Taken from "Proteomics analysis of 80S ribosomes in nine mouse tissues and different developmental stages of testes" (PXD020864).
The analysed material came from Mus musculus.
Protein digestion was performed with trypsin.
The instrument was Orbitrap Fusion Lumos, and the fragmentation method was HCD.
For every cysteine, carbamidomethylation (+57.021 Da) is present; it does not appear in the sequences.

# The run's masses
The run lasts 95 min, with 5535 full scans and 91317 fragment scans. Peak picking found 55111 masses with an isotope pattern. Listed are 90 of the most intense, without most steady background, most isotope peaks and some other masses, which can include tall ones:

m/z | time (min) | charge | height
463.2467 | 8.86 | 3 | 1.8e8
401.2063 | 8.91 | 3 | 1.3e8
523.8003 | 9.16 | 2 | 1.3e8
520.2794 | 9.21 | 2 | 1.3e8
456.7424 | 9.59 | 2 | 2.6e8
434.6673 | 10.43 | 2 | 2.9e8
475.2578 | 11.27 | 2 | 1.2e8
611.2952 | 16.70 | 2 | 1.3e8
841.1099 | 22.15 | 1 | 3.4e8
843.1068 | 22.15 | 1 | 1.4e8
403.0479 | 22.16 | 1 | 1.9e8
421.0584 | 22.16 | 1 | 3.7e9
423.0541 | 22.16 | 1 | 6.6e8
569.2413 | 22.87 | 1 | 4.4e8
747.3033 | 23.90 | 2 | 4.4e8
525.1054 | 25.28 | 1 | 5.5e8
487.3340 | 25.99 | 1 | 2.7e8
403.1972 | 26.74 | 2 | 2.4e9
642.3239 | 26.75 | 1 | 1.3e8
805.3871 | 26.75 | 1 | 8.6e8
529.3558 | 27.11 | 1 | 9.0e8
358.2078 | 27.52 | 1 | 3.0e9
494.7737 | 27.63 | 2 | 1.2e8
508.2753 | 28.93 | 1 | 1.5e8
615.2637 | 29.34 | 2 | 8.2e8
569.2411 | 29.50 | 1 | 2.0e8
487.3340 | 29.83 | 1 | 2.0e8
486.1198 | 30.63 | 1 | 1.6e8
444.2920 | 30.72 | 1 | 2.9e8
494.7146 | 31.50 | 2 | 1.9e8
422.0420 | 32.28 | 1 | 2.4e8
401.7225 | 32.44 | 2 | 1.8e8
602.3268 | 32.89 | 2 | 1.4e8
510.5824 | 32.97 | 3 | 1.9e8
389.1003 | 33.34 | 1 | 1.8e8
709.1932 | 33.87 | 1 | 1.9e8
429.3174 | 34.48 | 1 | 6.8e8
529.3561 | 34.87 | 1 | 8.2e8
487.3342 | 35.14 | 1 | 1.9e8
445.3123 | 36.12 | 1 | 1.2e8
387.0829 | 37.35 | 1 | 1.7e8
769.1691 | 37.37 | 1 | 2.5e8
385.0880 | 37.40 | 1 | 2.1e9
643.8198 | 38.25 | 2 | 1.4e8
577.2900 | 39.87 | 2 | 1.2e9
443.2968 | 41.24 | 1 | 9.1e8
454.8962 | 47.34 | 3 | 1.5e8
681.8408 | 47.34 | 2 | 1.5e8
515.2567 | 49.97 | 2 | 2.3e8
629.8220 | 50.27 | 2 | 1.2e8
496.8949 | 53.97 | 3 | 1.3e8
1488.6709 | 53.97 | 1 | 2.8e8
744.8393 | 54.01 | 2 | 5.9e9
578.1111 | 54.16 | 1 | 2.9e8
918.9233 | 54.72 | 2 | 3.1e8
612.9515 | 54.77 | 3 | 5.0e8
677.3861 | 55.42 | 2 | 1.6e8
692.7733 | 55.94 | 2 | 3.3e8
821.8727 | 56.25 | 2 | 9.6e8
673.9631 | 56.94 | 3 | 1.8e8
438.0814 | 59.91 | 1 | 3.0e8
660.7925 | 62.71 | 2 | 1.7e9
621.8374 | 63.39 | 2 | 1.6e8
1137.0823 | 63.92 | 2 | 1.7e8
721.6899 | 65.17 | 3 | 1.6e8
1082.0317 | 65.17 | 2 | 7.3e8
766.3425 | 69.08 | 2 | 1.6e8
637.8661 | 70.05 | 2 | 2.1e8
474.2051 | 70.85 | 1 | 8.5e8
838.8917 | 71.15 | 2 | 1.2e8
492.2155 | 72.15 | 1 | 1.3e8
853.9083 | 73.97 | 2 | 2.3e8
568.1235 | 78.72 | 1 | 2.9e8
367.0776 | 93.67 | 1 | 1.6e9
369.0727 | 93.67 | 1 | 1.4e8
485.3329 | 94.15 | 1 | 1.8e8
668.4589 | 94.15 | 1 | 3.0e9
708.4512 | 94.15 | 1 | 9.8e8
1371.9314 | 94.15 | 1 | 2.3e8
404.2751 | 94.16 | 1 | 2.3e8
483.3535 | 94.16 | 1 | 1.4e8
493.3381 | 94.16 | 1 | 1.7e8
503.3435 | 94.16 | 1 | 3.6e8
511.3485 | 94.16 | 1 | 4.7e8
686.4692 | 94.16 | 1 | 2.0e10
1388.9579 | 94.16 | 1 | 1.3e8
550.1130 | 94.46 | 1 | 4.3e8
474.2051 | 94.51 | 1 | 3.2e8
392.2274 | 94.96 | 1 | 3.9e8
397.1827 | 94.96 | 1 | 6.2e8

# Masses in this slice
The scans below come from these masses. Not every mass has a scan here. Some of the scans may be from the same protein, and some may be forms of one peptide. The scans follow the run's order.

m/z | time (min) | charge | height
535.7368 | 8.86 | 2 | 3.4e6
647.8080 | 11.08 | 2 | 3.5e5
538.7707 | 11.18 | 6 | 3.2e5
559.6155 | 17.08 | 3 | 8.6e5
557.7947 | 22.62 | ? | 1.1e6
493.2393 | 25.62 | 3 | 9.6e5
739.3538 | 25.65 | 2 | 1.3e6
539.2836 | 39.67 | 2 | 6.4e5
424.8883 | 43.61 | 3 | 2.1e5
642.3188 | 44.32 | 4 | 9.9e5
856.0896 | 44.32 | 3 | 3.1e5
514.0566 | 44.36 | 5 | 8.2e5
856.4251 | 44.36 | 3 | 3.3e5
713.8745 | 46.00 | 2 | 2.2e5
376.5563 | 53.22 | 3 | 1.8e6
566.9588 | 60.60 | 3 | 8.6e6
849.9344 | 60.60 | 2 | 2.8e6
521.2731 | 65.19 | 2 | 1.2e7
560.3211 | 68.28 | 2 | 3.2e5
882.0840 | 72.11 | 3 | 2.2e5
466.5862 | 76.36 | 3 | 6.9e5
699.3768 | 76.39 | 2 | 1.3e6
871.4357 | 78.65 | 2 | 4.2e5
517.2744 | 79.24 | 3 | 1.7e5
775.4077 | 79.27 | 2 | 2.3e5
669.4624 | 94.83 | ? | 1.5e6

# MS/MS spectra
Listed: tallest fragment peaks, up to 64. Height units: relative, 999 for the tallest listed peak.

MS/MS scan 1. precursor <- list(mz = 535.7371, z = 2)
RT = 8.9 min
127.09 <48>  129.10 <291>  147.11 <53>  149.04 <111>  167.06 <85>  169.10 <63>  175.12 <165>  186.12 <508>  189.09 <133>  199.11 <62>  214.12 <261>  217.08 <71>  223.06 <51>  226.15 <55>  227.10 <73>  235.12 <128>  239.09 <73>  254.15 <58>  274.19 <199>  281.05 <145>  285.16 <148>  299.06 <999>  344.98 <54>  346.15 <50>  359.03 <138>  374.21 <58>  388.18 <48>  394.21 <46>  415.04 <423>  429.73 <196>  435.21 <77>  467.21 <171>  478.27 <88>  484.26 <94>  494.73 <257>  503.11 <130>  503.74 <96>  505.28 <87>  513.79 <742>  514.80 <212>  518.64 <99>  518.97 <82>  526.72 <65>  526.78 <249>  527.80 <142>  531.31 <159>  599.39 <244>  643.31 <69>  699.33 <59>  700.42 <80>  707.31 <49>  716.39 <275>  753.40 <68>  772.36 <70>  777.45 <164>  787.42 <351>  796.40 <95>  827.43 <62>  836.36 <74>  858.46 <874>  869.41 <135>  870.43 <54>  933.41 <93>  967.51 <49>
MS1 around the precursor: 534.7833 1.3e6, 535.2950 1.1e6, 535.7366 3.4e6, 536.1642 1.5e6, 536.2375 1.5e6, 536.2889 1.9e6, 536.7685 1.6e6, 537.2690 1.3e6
ID: HPEM(+15.99)ADQAR
Estimated probability: 90%
Protein: Cytochrome P450 2D26 (Cyp2d26, Q8CIM7) (or a close relative)
Labelled peaks: y1 = 175.12 | b2 = 235.12 | b3-H2O = 346.15 | y3 = 374.21 | y8-CH4SO^2 = 435.21 | y8^2 = 467.21 | parent-CH4SO^2 = 503.74 | y6-CH4SO = 643.31 | y6 = 707.31 | y7-CH4SO = 772.36 | y7 = 836.36 | y8-CH4SO = 869.41 | y8 = 933.41

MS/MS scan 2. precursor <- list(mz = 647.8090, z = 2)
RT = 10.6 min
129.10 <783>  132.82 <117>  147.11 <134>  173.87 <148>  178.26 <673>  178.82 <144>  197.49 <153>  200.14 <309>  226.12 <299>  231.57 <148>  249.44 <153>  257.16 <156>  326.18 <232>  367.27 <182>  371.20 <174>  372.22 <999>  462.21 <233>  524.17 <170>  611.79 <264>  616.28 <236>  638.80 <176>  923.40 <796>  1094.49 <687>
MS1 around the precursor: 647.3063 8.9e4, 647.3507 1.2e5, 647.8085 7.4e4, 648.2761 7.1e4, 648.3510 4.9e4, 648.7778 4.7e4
ID: AKGNPESSFNDK with an M+1 precursor
Estimated probability: 90%
Protein: Cytochrome P450 2D26 (Cyp2d26, Q8CIM7)
Labelled peaks: y1-H2O = 129.10 | y1 = 147.11 | b2 = 200.14 | b3 = 257.16 | b4 = 371.20 | y8^2 = 462.21 | y11^2 = 611.79 | parent-NH3^2 = 638.80 | y8 = 923.40 | y10 = 1094.49

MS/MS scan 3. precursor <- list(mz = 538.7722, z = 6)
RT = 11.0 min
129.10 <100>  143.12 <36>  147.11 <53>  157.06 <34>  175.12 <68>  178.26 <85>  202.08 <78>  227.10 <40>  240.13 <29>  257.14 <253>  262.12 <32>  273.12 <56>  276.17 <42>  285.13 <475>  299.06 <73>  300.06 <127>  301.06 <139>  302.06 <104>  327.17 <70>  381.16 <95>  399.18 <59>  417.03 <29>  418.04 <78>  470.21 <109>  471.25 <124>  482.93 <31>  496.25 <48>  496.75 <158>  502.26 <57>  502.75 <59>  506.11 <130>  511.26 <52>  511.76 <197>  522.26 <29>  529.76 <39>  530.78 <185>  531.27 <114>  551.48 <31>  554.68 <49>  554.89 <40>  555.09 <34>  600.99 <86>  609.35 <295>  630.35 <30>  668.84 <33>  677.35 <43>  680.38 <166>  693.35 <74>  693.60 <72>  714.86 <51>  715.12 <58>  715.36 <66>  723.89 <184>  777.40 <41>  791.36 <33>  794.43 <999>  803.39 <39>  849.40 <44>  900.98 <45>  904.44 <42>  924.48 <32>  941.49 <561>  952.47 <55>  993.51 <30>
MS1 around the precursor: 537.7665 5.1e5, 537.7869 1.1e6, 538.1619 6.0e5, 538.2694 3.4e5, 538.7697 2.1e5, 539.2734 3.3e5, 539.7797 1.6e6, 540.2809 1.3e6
ID: SNAVSPTRNEENGAPEKPVEKPHEKPETR
Estimated probability: 90%
Protein: La-related protein 4 (Larp4, Q8BWW4)
Labelled peaks: y1 = 175.12 | b2 = 202.08 | b3 = 273.12 | y2 = 276.17 | y12^3 = 482.93 | y4 = 502.26 | y15^3 = 600.99 | y5 = 630.35 | y12^2 = 723.89 | y15^2 = 900.98 | y8 = 993.51

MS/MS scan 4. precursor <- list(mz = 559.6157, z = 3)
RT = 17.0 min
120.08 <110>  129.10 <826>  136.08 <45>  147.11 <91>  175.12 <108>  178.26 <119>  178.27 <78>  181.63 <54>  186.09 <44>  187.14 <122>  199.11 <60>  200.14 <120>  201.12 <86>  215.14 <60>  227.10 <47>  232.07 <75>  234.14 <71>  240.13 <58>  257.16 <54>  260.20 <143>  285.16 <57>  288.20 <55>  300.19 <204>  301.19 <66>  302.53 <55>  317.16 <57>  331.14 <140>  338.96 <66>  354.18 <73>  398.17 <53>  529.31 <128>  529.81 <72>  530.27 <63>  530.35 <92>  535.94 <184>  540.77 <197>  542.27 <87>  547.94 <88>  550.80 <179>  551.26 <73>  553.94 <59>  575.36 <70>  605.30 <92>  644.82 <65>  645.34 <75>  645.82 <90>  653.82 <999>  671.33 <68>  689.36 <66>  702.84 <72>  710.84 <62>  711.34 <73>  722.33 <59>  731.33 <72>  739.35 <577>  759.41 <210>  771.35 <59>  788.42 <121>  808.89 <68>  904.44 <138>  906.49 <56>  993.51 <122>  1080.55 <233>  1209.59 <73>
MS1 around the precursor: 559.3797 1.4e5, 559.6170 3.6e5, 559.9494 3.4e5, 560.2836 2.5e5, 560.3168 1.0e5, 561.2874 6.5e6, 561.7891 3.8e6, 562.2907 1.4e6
ID: AKGNPESSFNDKNLR
Estimated probability: 99%
Protein: Cytochrome P450 2D26 (Cyp2d26, Q8CIM7)
Labelled peaks: b3-H2O^2 = 120.08 | y1 = 175.12 | PE-CO internal = 199.11 | b2 = 200.14 | PE internal = 227.10 | b3-NH3 = 240.13 | b3 = 257.16 | y2 = 288.20 | b4-NH3 = 354.18 | GNPE internal = 398.17 | y14^3 = 535.94 | y9^2 = 540.77 | parent-NH3^3 = 553.94 | y10^2 = 605.30 | y11-H2O^2 = 644.82 | y11^2 = 653.82 | y12^2 = 710.84 | y12^2 M+1 = 711.34 | y13^2 = 739.35 | y6 = 759.41 | b8 = 771.35 | y7 = 906.49 | y8 = 993.51 | y9 = 1080.55 | y10 = 1209.59

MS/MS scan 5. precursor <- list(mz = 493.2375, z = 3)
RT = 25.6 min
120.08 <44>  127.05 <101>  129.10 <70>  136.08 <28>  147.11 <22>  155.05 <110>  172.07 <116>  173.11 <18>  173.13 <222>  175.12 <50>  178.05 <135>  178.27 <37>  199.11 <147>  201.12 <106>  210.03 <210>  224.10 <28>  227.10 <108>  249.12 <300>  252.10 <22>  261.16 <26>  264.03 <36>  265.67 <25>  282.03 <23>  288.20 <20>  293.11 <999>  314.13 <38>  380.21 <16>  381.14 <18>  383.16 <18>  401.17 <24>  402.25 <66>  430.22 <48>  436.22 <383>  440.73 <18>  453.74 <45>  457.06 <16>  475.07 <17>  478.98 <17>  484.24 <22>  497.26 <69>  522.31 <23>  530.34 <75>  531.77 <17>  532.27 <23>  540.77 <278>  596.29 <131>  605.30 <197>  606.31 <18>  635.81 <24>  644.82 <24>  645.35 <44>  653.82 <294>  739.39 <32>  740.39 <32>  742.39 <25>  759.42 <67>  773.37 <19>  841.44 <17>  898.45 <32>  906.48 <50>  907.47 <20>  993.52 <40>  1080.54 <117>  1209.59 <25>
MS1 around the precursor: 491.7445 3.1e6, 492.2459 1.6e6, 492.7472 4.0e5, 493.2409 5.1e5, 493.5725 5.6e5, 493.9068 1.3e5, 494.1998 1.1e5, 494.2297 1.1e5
Compared with scan 4, the neutral mass is about 199.13 Da lighter. Recurring here: scan 4's y6, y7, y8, y9, y9^2, y10, y10^2 and y11^2.
ID: GNPESSFNDKNLR
Estimated probability: 99%
Protein: Cytochrome P450 2D26 (Cyp2d26, Q8CIM7)
Labelled peaks: immonium F = 120.08 | b2-NH3 = 155.05 | b2 = 172.07 | y1 = 175.12 | b3-NH3 = 252.10 | y4^2 = 265.67 | y2 = 288.20 | PES internal = 314.13 | y6^2 = 380.21 | b4-NH3 = 381.14 | PESS internal = 401.17 | y3 = 402.25 | y11^3 = 436.22 | y7^2 = 453.74 | y8^2 = 497.26 | y4 = 530.34 | y9-H2O^2 = 531.77 | y9^2 = 540.77 | y10-H2O^2 = 596.29 | y10^2 = 605.30 | y11-H2O^2 = 644.82 | y11^2 = 653.82 | y6-NH3 = 742.39 | y6 = 759.42 | y7 = 906.48 | y8 = 993.52 | y9 = 1080.54 | y10 = 1209.59

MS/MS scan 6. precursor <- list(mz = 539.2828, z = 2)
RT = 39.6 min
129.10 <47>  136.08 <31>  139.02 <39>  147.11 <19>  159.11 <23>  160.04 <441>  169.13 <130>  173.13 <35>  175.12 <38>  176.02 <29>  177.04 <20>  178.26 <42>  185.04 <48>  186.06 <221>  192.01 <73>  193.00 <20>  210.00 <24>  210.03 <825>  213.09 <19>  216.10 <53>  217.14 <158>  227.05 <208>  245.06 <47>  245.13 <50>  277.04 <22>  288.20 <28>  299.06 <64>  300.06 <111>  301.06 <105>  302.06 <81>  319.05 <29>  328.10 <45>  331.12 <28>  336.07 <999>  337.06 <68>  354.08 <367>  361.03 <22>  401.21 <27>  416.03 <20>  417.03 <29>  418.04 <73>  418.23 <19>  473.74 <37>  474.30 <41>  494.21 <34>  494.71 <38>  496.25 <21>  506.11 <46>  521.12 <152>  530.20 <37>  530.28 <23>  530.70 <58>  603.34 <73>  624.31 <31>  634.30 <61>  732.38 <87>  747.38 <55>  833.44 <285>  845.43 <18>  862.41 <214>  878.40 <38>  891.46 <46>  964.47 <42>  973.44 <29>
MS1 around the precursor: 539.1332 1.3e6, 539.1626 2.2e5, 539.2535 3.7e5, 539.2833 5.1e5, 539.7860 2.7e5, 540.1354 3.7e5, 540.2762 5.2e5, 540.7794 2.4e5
ID: LMTEESVIR
Estimated probability: 90%
Protein: Ethylmalonyl-CoA decarboxylase (Echdc1, Q9D9V3)
Labelled peaks: y1 = 175.12 | a2 = 217.14 | b2 = 245.13 | y2 = 288.20 | y8-H2O^2 = 473.74 | y4 = 474.30 | parent-H2O^2 = 530.28 | y5 = 603.34 | y6 = 732.38 | y7 = 833.44 | y8 = 964.47

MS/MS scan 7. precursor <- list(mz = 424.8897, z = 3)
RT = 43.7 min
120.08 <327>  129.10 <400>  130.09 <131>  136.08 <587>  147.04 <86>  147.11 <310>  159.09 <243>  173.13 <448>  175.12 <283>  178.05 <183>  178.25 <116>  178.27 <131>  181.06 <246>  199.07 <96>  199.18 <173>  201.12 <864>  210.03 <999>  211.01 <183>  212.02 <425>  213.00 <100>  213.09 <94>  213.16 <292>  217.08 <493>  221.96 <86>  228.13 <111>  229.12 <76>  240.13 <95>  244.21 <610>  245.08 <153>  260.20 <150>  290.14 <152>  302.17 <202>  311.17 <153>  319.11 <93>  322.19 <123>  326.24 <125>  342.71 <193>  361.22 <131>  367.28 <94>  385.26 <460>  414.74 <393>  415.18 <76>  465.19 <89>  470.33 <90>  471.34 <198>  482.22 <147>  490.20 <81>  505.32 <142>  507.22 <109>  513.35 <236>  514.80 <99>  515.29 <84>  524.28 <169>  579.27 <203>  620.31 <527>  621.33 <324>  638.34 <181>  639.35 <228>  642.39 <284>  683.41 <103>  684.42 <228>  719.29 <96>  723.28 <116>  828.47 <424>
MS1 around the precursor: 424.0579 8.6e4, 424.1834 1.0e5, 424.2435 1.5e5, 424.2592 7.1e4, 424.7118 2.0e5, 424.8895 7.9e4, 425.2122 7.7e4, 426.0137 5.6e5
ID: DETVWEKPLR
Estimated probability: 99%
Protein: Cytochrome P450 2D26 (Cyp2d26, Q8CIM7) (or a close relative)
Labelled peaks: immonium W = 159.09 | y1 = 175.12 | a2 = 217.08 | b2 = 245.08 | y3 = 385.26 | y6^2 = 414.74 | y4 = 513.35 | y8^2 = 514.80 | y5 = 642.39 | y6 = 828.47

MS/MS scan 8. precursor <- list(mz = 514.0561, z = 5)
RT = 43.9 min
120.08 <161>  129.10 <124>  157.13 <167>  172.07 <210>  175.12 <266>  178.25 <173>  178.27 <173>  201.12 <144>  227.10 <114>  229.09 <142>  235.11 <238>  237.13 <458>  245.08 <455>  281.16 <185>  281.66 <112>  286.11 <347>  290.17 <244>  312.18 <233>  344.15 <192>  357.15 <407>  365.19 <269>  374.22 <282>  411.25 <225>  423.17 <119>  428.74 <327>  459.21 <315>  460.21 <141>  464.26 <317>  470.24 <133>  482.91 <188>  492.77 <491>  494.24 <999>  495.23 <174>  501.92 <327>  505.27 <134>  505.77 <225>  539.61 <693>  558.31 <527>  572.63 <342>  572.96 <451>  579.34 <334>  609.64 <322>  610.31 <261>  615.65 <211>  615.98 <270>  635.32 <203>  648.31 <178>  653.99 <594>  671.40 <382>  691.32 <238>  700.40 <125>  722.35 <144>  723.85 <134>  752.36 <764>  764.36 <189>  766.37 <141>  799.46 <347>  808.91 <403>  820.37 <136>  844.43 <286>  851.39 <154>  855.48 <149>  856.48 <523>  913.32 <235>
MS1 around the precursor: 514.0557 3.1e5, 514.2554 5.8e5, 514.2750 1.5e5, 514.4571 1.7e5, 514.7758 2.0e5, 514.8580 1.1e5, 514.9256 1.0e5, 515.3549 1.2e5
ID: VHQEIDEVIGHVRHPEMADQAR
Estimated probability: 99%
Protein: Cytochrome P450 2D26 (Cyp2d26, Q8CIM7)
Labelled peaks: y1 = 175.12 | b2 = 237.13 | DEV internal = 344.15 | b3 = 365.19 | y3 = 374.22 | y8^2 = 459.21 | y12^3 = 482.91 | b4 = 494.24 | y13^3 = 501.92 | y14^3 = 539.61 | y15^3 = 572.63 | y15^3 M+1 = 572.96 | y16^3 = 615.65 | y16^3 M+1 = 615.98 | y17^3 = 653.99 | y6 = 691.32 | b6 = 722.35 | y12^2 = 723.85 | y13^2 = 752.36 | y14^2 = 808.91 | y7 = 820.37 | b7 = 851.39

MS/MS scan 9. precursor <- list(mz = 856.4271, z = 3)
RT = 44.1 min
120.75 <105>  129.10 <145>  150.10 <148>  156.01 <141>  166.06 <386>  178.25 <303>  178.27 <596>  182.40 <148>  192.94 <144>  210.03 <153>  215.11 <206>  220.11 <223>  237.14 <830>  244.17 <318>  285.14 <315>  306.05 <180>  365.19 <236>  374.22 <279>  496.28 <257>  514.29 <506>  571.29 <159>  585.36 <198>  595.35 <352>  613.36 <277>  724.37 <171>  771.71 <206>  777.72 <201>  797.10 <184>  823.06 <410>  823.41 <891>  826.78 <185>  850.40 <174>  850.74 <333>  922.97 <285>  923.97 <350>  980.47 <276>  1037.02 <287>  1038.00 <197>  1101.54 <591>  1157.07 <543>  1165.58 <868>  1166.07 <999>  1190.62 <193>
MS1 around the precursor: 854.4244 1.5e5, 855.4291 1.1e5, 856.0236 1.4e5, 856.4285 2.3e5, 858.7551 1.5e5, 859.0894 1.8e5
ID: VHQEIDEVIGHVRHPEMADQAR with an M+1 precursor
Estimated probability: 90%
Protein: Cytochrome P450 2D26 (Cyp2d26, Q8CIM7)
Labelled peaks: b2 = 237.14 | b3 = 365.19 | y3 = 374.22 | y21^3 = 823.06 | y16^2 = 922.97 | y17^2 = 980.47 | y18^2 = 1037.02 | y19^2 = 1101.54 | y20-NH3^2 = 1157.07 | y20^2 = 1165.58

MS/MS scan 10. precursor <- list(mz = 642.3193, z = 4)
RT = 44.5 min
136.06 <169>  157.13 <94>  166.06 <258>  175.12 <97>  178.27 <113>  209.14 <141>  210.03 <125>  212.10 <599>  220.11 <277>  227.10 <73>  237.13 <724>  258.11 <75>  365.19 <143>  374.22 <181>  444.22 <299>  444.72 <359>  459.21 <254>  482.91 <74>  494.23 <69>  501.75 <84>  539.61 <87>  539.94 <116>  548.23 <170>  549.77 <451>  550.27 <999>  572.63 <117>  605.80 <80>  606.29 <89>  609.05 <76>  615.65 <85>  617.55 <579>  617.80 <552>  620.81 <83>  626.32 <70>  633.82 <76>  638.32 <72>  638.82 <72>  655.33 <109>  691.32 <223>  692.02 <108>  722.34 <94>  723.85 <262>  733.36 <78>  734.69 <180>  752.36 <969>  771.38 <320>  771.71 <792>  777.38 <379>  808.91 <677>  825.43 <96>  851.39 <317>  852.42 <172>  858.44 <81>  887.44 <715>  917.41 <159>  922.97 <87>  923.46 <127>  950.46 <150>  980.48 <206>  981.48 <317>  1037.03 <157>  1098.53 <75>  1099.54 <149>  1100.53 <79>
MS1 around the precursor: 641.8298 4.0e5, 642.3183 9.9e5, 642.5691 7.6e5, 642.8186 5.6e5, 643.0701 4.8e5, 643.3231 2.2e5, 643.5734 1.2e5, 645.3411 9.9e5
Same neutral mass as scan 8, at another charge. Shared peaks include that scan's y8^2, y12^2, y12^3, y13^2, y14^2, y14^3, y15^3 and y16^3.
ID: VHQEIDEVIGHVRHPEMADQAR
Estimated probability: 99%
Protein: Cytochrome P450 2D26 (Cyp2d26, Q8CIM7)
Labelled peaks: y1 = 175.12 | a2 = 209.14 | PE internal = 227.10 | b2 = 237.13 | b3 = 365.19 | y3 = 374.22 | y8^2 = 459.21 | y12^3 = 482.91 | b4 = 494.23 | y14^3 = 539.61 | y14^3 M+1 = 539.94 | y15^3 = 572.63 | y10^2 = 605.80 | y10^2 M+1 = 606.29 | y16^3 = 615.65 | y21^4 = 617.55 | y21^4 M+1 = 617.80 | y11^2 = 655.33 | y6 = 691.32 | b6 = 722.34 | y12^2 = 723.85 | y19^3 = 734.69 | y13^2 = 752.36 | y20^3 = 777.38 | y14^2 = 808.91 | b14^2 = 825.43 | b7 = 851.39 | y15^2 = 858.44 | y8 = 917.41 | y16^2 = 922.97 | y16^2 M+1 = 923.46 | b8 = 950.46 | y17^2 = 980.48 | y18^2 = 1037.03

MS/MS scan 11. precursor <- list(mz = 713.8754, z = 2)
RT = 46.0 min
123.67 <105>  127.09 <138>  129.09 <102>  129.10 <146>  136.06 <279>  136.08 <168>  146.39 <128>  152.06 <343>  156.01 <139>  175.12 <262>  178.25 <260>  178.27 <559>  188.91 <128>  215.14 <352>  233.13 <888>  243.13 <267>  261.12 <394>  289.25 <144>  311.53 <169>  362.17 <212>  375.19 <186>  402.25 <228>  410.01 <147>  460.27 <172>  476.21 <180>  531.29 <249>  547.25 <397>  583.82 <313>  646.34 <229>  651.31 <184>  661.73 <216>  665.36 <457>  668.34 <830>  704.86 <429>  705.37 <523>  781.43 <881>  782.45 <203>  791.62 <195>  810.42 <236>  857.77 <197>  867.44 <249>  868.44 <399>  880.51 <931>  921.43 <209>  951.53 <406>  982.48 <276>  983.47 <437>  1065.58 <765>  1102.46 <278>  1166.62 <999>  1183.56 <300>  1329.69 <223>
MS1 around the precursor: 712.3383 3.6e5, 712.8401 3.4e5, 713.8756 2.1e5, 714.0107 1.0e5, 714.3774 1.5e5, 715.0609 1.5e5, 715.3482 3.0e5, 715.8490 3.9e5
ID: PYTNAVIHEVQR
Estimated probability: 99%
Protein: Cytochrome P450 2D26 (Cyp2d26, Q8CIM7) (or a close relative)
Labelled peaks: immonium Y = 136.08 | y1 = 175.12 | a2 = 233.13 | b2 = 261.12 | b3 = 362.17 | y3 = 402.25 | b4 = 476.21 | y4 = 531.29 | b5 = 547.25 | y10^2 = 583.82 | y5-NH3 = 651.31 | y11^2 = 665.36 | y5 = 668.34 | parent-H2O^2 = 704.86 | parent-NH3^2 = 705.37 | y6 = 781.43 | y7 = 880.51 | y8 = 951.53 | y9 = 1065.58 | y10 = 1166.62 | y11 = 1329.69

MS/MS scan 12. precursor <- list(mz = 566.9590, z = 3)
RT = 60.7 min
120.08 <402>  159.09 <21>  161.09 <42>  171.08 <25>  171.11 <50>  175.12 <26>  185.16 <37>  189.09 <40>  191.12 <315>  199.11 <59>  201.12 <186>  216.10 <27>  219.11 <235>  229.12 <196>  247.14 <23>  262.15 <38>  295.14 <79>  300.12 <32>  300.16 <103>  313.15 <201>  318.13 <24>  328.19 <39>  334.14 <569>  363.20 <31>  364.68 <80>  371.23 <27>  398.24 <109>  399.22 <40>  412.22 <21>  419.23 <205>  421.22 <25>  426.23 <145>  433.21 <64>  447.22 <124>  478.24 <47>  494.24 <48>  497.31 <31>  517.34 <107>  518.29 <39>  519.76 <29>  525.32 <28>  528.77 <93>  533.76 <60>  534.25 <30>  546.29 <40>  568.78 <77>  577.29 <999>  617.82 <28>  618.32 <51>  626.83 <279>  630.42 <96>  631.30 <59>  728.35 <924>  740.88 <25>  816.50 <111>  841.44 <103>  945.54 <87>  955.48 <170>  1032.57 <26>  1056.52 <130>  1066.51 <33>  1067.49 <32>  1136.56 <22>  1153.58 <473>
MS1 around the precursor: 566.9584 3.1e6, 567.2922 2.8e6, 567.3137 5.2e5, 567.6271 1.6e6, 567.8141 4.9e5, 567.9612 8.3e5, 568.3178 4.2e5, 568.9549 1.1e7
ID: FADIVPTNLPHMTSR
Estimated probability: 99%
Protein: Cytochrome P450 2D26 (Cyp2d26, Q8CIM7)
Labelled peaks: immonium F = 120.08 | PT-CO internal = 171.11 | y1 = 175.12 | a2 = 191.12 | PT internal = 199.11 | DI-CO internal = 201.12 | TN internal = 216.10 | b2 = 219.11 | DI internal = 229.12 | y2 = 262.15 | PTN-H2O internal = 295.14 | ADI internal = 300.16 | PTN internal = 313.15 | DIV internal = 328.19 | b3 = 334.14 | y3 = 363.20 | y6^2 = 364.68 | ADIV internal = 399.22 | y7-H2O^2 = 412.22 | a4 = 419.23 | y7^2 = 421.22 | PTNL internal = 426.23 | b4 = 447.22 | y8^2 = 478.24 | y4 = 494.24 | y9-H2O^2 = 519.76 | y9^2 = 528.77 | b5 = 546.29 | y10-NH3^2 = 568.78 | y10^2 = 577.29 | y11-H2O^2 = 617.82 | y11-NH3^2 = 618.32 | y11^2 = 626.83 | y5 = 631.30 | y6 = 728.35 | y13^2 = 740.88 | y7 = 841.44 | y8 = 955.48 | y9 = 1056.52 | y10 = 1153.58
Another precursor seems to contribute: TSEWIGTLVK (2+), giving b2 = 189.09 | b3 = 318.13 | y5 = 517.34 | y6 = 630.42 | y7 = 816.50 | y8 = 945.54 | y9 = 1032.57

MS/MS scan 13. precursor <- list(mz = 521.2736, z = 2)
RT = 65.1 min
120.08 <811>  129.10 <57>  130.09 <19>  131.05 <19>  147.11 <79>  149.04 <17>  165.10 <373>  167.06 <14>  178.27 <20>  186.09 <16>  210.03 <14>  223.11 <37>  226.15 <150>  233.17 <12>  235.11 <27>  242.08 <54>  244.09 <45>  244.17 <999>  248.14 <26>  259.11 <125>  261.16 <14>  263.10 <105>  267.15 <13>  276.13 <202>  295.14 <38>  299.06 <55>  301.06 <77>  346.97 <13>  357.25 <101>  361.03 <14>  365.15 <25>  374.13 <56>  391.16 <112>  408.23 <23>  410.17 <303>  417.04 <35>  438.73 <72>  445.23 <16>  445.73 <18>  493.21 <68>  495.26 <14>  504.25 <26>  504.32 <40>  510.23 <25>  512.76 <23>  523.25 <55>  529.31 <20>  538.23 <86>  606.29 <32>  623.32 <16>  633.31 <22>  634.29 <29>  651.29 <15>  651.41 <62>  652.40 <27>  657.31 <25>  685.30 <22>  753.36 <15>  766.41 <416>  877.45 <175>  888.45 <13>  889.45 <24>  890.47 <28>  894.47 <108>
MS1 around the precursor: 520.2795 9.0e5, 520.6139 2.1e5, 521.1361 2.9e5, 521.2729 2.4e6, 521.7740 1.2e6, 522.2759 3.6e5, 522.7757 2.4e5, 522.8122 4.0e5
ID: FQDFFIPK
Estimated probability: 99%
Protein: Cytochrome P450 2D26 (Cyp2d26, Q8CIM7)
Labelled peaks: immonium F = 120.08 | y1-H2O = 129.10 | y1-NH3 = 130.09 | y1 = 147.11 | y2-H2O = 226.15 | FI-CO internal = 233.17 | DF-CO internal = 235.11 | QD internal = 244.09 | y2 = 244.17 | a2 = 248.14 | b2-NH3 = 259.11 | FI internal = 261.16 | DF internal = 263.10 | FF-CO internal = 267.15 | b2 = 276.13 | FF internal = 295.14 | y3 = 357.25 | b3-NH3 = 374.13 | b3 = 391.16 | FFI internal = 408.23 | DFF internal = 410.17 | y7-H2O^2 = 438.73 | y4 = 504.32 | a4 = 510.23 | parent-NH3^2 = 512.76 | DFFI internal = 523.25 | b4 = 538.23 | a5 = 657.31 | b5 = 685.30 | y6 = 766.41 | y7-NH3 = 877.45 | y7 = 894.47

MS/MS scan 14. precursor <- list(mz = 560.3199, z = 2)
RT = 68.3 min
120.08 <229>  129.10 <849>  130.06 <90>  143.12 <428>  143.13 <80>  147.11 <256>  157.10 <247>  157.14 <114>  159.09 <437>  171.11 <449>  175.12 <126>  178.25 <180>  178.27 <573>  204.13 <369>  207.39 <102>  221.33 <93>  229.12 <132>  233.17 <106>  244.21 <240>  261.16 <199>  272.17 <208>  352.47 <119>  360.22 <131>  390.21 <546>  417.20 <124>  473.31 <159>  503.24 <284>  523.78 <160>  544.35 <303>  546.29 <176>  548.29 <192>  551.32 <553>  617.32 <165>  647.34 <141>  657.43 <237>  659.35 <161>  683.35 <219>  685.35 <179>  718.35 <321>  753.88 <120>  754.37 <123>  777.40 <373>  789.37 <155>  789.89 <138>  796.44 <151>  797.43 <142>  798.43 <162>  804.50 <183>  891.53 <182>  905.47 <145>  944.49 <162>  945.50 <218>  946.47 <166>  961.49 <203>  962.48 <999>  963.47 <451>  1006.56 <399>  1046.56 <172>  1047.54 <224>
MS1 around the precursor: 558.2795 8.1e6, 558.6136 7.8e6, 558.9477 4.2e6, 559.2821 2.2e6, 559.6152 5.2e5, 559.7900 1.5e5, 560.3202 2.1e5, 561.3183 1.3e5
ID: LN(+0.98)SFIALVNK
Estimated probability: 90%
Protein: Cytochrome P450 2D26 (Cyp2d26, Q8CIM7)
Labelled peaks: immonium F = 120.08 | y1-H2O = 129.10 | y1 = 147.11 | b2 = 229.12 | y2 = 261.16 | y3 = 360.22 | y4 = 473.31 | y5 = 544.35 | parent-H2O^2 = 551.32 | b6 = 647.34 | y6 = 657.43 | y7 = 804.50 | y8 = 891.53 | y9 = 1006.56

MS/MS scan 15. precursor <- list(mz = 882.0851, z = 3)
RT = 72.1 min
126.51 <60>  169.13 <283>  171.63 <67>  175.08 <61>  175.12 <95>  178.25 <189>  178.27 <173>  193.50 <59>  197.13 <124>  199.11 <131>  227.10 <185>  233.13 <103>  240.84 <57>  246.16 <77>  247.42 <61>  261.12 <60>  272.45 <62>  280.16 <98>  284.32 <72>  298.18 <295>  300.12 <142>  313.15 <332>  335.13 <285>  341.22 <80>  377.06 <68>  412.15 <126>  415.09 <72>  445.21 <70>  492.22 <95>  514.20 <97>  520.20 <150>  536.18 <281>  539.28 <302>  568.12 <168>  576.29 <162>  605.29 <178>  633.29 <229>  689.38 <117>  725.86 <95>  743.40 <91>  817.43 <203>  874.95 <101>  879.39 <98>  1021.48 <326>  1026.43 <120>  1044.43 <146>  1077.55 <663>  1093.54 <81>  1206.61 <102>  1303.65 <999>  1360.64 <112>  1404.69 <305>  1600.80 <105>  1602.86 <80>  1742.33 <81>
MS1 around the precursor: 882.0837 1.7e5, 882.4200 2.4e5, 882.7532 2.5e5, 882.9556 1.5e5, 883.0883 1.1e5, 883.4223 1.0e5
ID: PSDYGIYTM(+15.99)PVTPEPYQLCAVAR
Estimated probability: 99%
Protein: Cytochrome P450 2D26 (Cyp2d26, Q8CIM7)
Labelled peaks: PV-CO internal = 169.13 | y1 = 175.12 | PV internal = 197.13 | TP internal = 199.11 | PE internal = 227.10 | PY-CO internal = 233.13 | y2 = 246.16 | PY internal = 261.12 | PVT-H2O internal = 280.16 | PVT internal = 298.18 | b3 = 300.12 | YTM(+15.99) internal = 412.15 | TM(+15.99)PV internal = 445.21 | b5 = 520.20 | y9^2 = 539.28 | y5 = 576.29 | a6 = 605.29 | b6 = 633.29 | y6 = 689.38 | y7 = 817.43 | b8-H2O = 879.39 | b9-H2O = 1026.43 | b9 = 1044.43 | y9 = 1077.55 | y10 = 1206.61 | y11 = 1303.65 | y12 = 1404.69 | y14 = 1600.80

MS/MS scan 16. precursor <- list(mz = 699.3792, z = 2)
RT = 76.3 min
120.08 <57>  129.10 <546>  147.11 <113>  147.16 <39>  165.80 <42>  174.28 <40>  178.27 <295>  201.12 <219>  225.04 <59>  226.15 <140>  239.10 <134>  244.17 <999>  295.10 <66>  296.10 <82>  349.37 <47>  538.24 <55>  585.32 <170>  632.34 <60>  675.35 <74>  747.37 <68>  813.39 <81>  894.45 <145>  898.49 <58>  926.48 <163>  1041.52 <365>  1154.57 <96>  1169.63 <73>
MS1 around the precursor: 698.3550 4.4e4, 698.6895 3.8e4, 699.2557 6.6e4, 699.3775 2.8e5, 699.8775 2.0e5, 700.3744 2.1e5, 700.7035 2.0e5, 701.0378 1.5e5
Against scan 13, the neutral mass is about 356.21 Da heavier. Shared peaks include scan 13's y1 and y2. Shifted by that mass: that scan's b2 to 632.34 (b5 here), b3 to 747.37 (b6 here), b4 to 894.45 (b7 here), b5 to 1041.52 (b8 here).
ID: DIKFQDFFIPK
Estimated probability: 90%
Protein: Cytochrome P450 2D26 (Cyp2d26, Q8CIM7)
Labelled peaks: immonium F = 120.08 | y1-H2O = 129.10 | y1 = 147.11 | a2 = 201.12 | y2-H2O = 226.15 | y2 = 244.17 | y9^2 = 585.32 | b5 = 632.34 | b6 = 747.37 | b7 = 894.45 | b8 = 1041.52 | b9 = 1154.57 | y9 = 1169.63

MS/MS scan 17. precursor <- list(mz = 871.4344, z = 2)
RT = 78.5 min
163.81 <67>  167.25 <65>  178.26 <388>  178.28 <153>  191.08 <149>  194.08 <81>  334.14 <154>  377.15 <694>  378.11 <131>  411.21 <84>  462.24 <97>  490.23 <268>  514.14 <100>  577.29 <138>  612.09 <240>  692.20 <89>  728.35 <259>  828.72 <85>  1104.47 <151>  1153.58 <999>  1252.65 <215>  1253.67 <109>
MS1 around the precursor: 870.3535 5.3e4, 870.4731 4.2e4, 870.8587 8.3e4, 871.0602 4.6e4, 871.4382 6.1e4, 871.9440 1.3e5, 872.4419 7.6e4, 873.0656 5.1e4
ID: (+43.01)-FADIVPTNLPHMTSR
Estimated probability: 40%
Protein: Cytochrome P450 2D26 (Cyp2d26, Q8CIM7), if the peptide is right
Labelled peaks: b1 = 191.08 | b3 = 377.15 | a4 = 462.24 | b4 = 490.23 | y10^2 = 577.29 | y6 = 728.35 | y10 = 1153.58 | y11 = 1252.65

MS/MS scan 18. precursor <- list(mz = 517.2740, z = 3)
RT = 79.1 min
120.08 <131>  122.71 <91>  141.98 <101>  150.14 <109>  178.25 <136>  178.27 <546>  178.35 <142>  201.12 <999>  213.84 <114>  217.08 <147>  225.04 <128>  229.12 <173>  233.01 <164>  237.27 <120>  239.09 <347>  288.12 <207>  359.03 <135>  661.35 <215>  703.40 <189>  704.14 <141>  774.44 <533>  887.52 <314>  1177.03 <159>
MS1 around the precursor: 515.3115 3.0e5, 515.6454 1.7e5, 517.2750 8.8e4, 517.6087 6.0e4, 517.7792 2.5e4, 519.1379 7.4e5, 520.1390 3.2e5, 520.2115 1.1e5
ID: DLTDAFLAEVEKAK
Estimated probability: 90%
Protein: Cytochrome P450 2D26 (Cyp2d26, Q8CIM7)
Labelled peaks: immonium F = 120.08 | a2 = 201.12 | TD internal = 217.08 | b2 = 229.12 | TDA internal = 288.12 | y12^2 = 661.35 | y6 = 703.40 | y7 = 774.44 | y8 = 887.52

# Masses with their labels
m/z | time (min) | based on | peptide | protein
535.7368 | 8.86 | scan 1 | HPEM(+15.99)ADQAR | Cyp2d26 (or a close relative)
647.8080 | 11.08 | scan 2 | AKGNPESSFNDK with an M+1 precursor | Cyp2d26
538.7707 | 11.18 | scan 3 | SNAVSPTRNEENGAPEKPVEKPHEKPETR | Larp4
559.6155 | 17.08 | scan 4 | AKGNPESSFNDKNLR | Cyp2d26
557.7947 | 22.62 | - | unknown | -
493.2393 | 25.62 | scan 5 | GNPESSFNDKNLR | Cyp2d26
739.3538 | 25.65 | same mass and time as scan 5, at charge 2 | GNPESSFNDKNLR | Cyp2d26
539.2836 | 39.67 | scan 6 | LMTEESVIR | Echdc1
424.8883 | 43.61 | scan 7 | DETVWEKPLR | Cyp2d26 (or a close relative)
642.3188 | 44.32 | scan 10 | VHQEIDEVIGHVRHPEMADQAR | Cyp2d26
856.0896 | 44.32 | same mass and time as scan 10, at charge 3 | VHQEIDEVIGHVRHPEMADQAR | Cyp2d26
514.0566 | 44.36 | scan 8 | VHQEIDEVIGHVRHPEMADQAR | Cyp2d26
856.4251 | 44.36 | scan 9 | VHQEIDEVIGHVRHPEMADQAR with an M+1 precursor | Cyp2d26
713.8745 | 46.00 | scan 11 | PYTNAVIHEVQR | Cyp2d26 (or a close relative)
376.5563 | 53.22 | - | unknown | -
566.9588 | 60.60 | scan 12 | FADIVPTNLPHMTSR | Cyp2d26
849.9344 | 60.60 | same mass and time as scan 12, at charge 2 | FADIVPTNLPHMTSR | Cyp2d26
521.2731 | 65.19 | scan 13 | FQDFFIPK | Cyp2d26
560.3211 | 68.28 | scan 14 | LN(+0.98)SFIALVNK | Cyp2d26
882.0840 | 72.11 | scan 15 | PSDYGIYTM(+15.99)PVTPEPYQLCAVAR | Cyp2d26
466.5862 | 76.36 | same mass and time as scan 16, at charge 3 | DIKFQDFFIPK | Cyp2d26
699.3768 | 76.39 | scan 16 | DIKFQDFFIPK | Cyp2d26
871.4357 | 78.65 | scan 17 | (+43.01)-FADIVPTNLPHMTSR (only a guess) | Cyp2d26, if the peptide is right
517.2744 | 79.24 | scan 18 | DLTDAFLAEVEKAK | Cyp2d26
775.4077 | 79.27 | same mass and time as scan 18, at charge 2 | DLTDAFLAEVEKAK | Cyp2d26
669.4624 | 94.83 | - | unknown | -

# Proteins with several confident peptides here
- Scans 1, 2, 4, 5, 7, 8, 9, 10, 11, 12, 13, 14, 15, 16 and 18: 13 peptides of Cytochrome P450 2D26 (Cyp2d26, Q8CIM7). These scans cover residues 247-256, 273-299, 334-355, 357-394, 408-417 and 478-500 of its 500 residues. 3 of the peptides could also come from a close relative. Scan 17 may belong here too.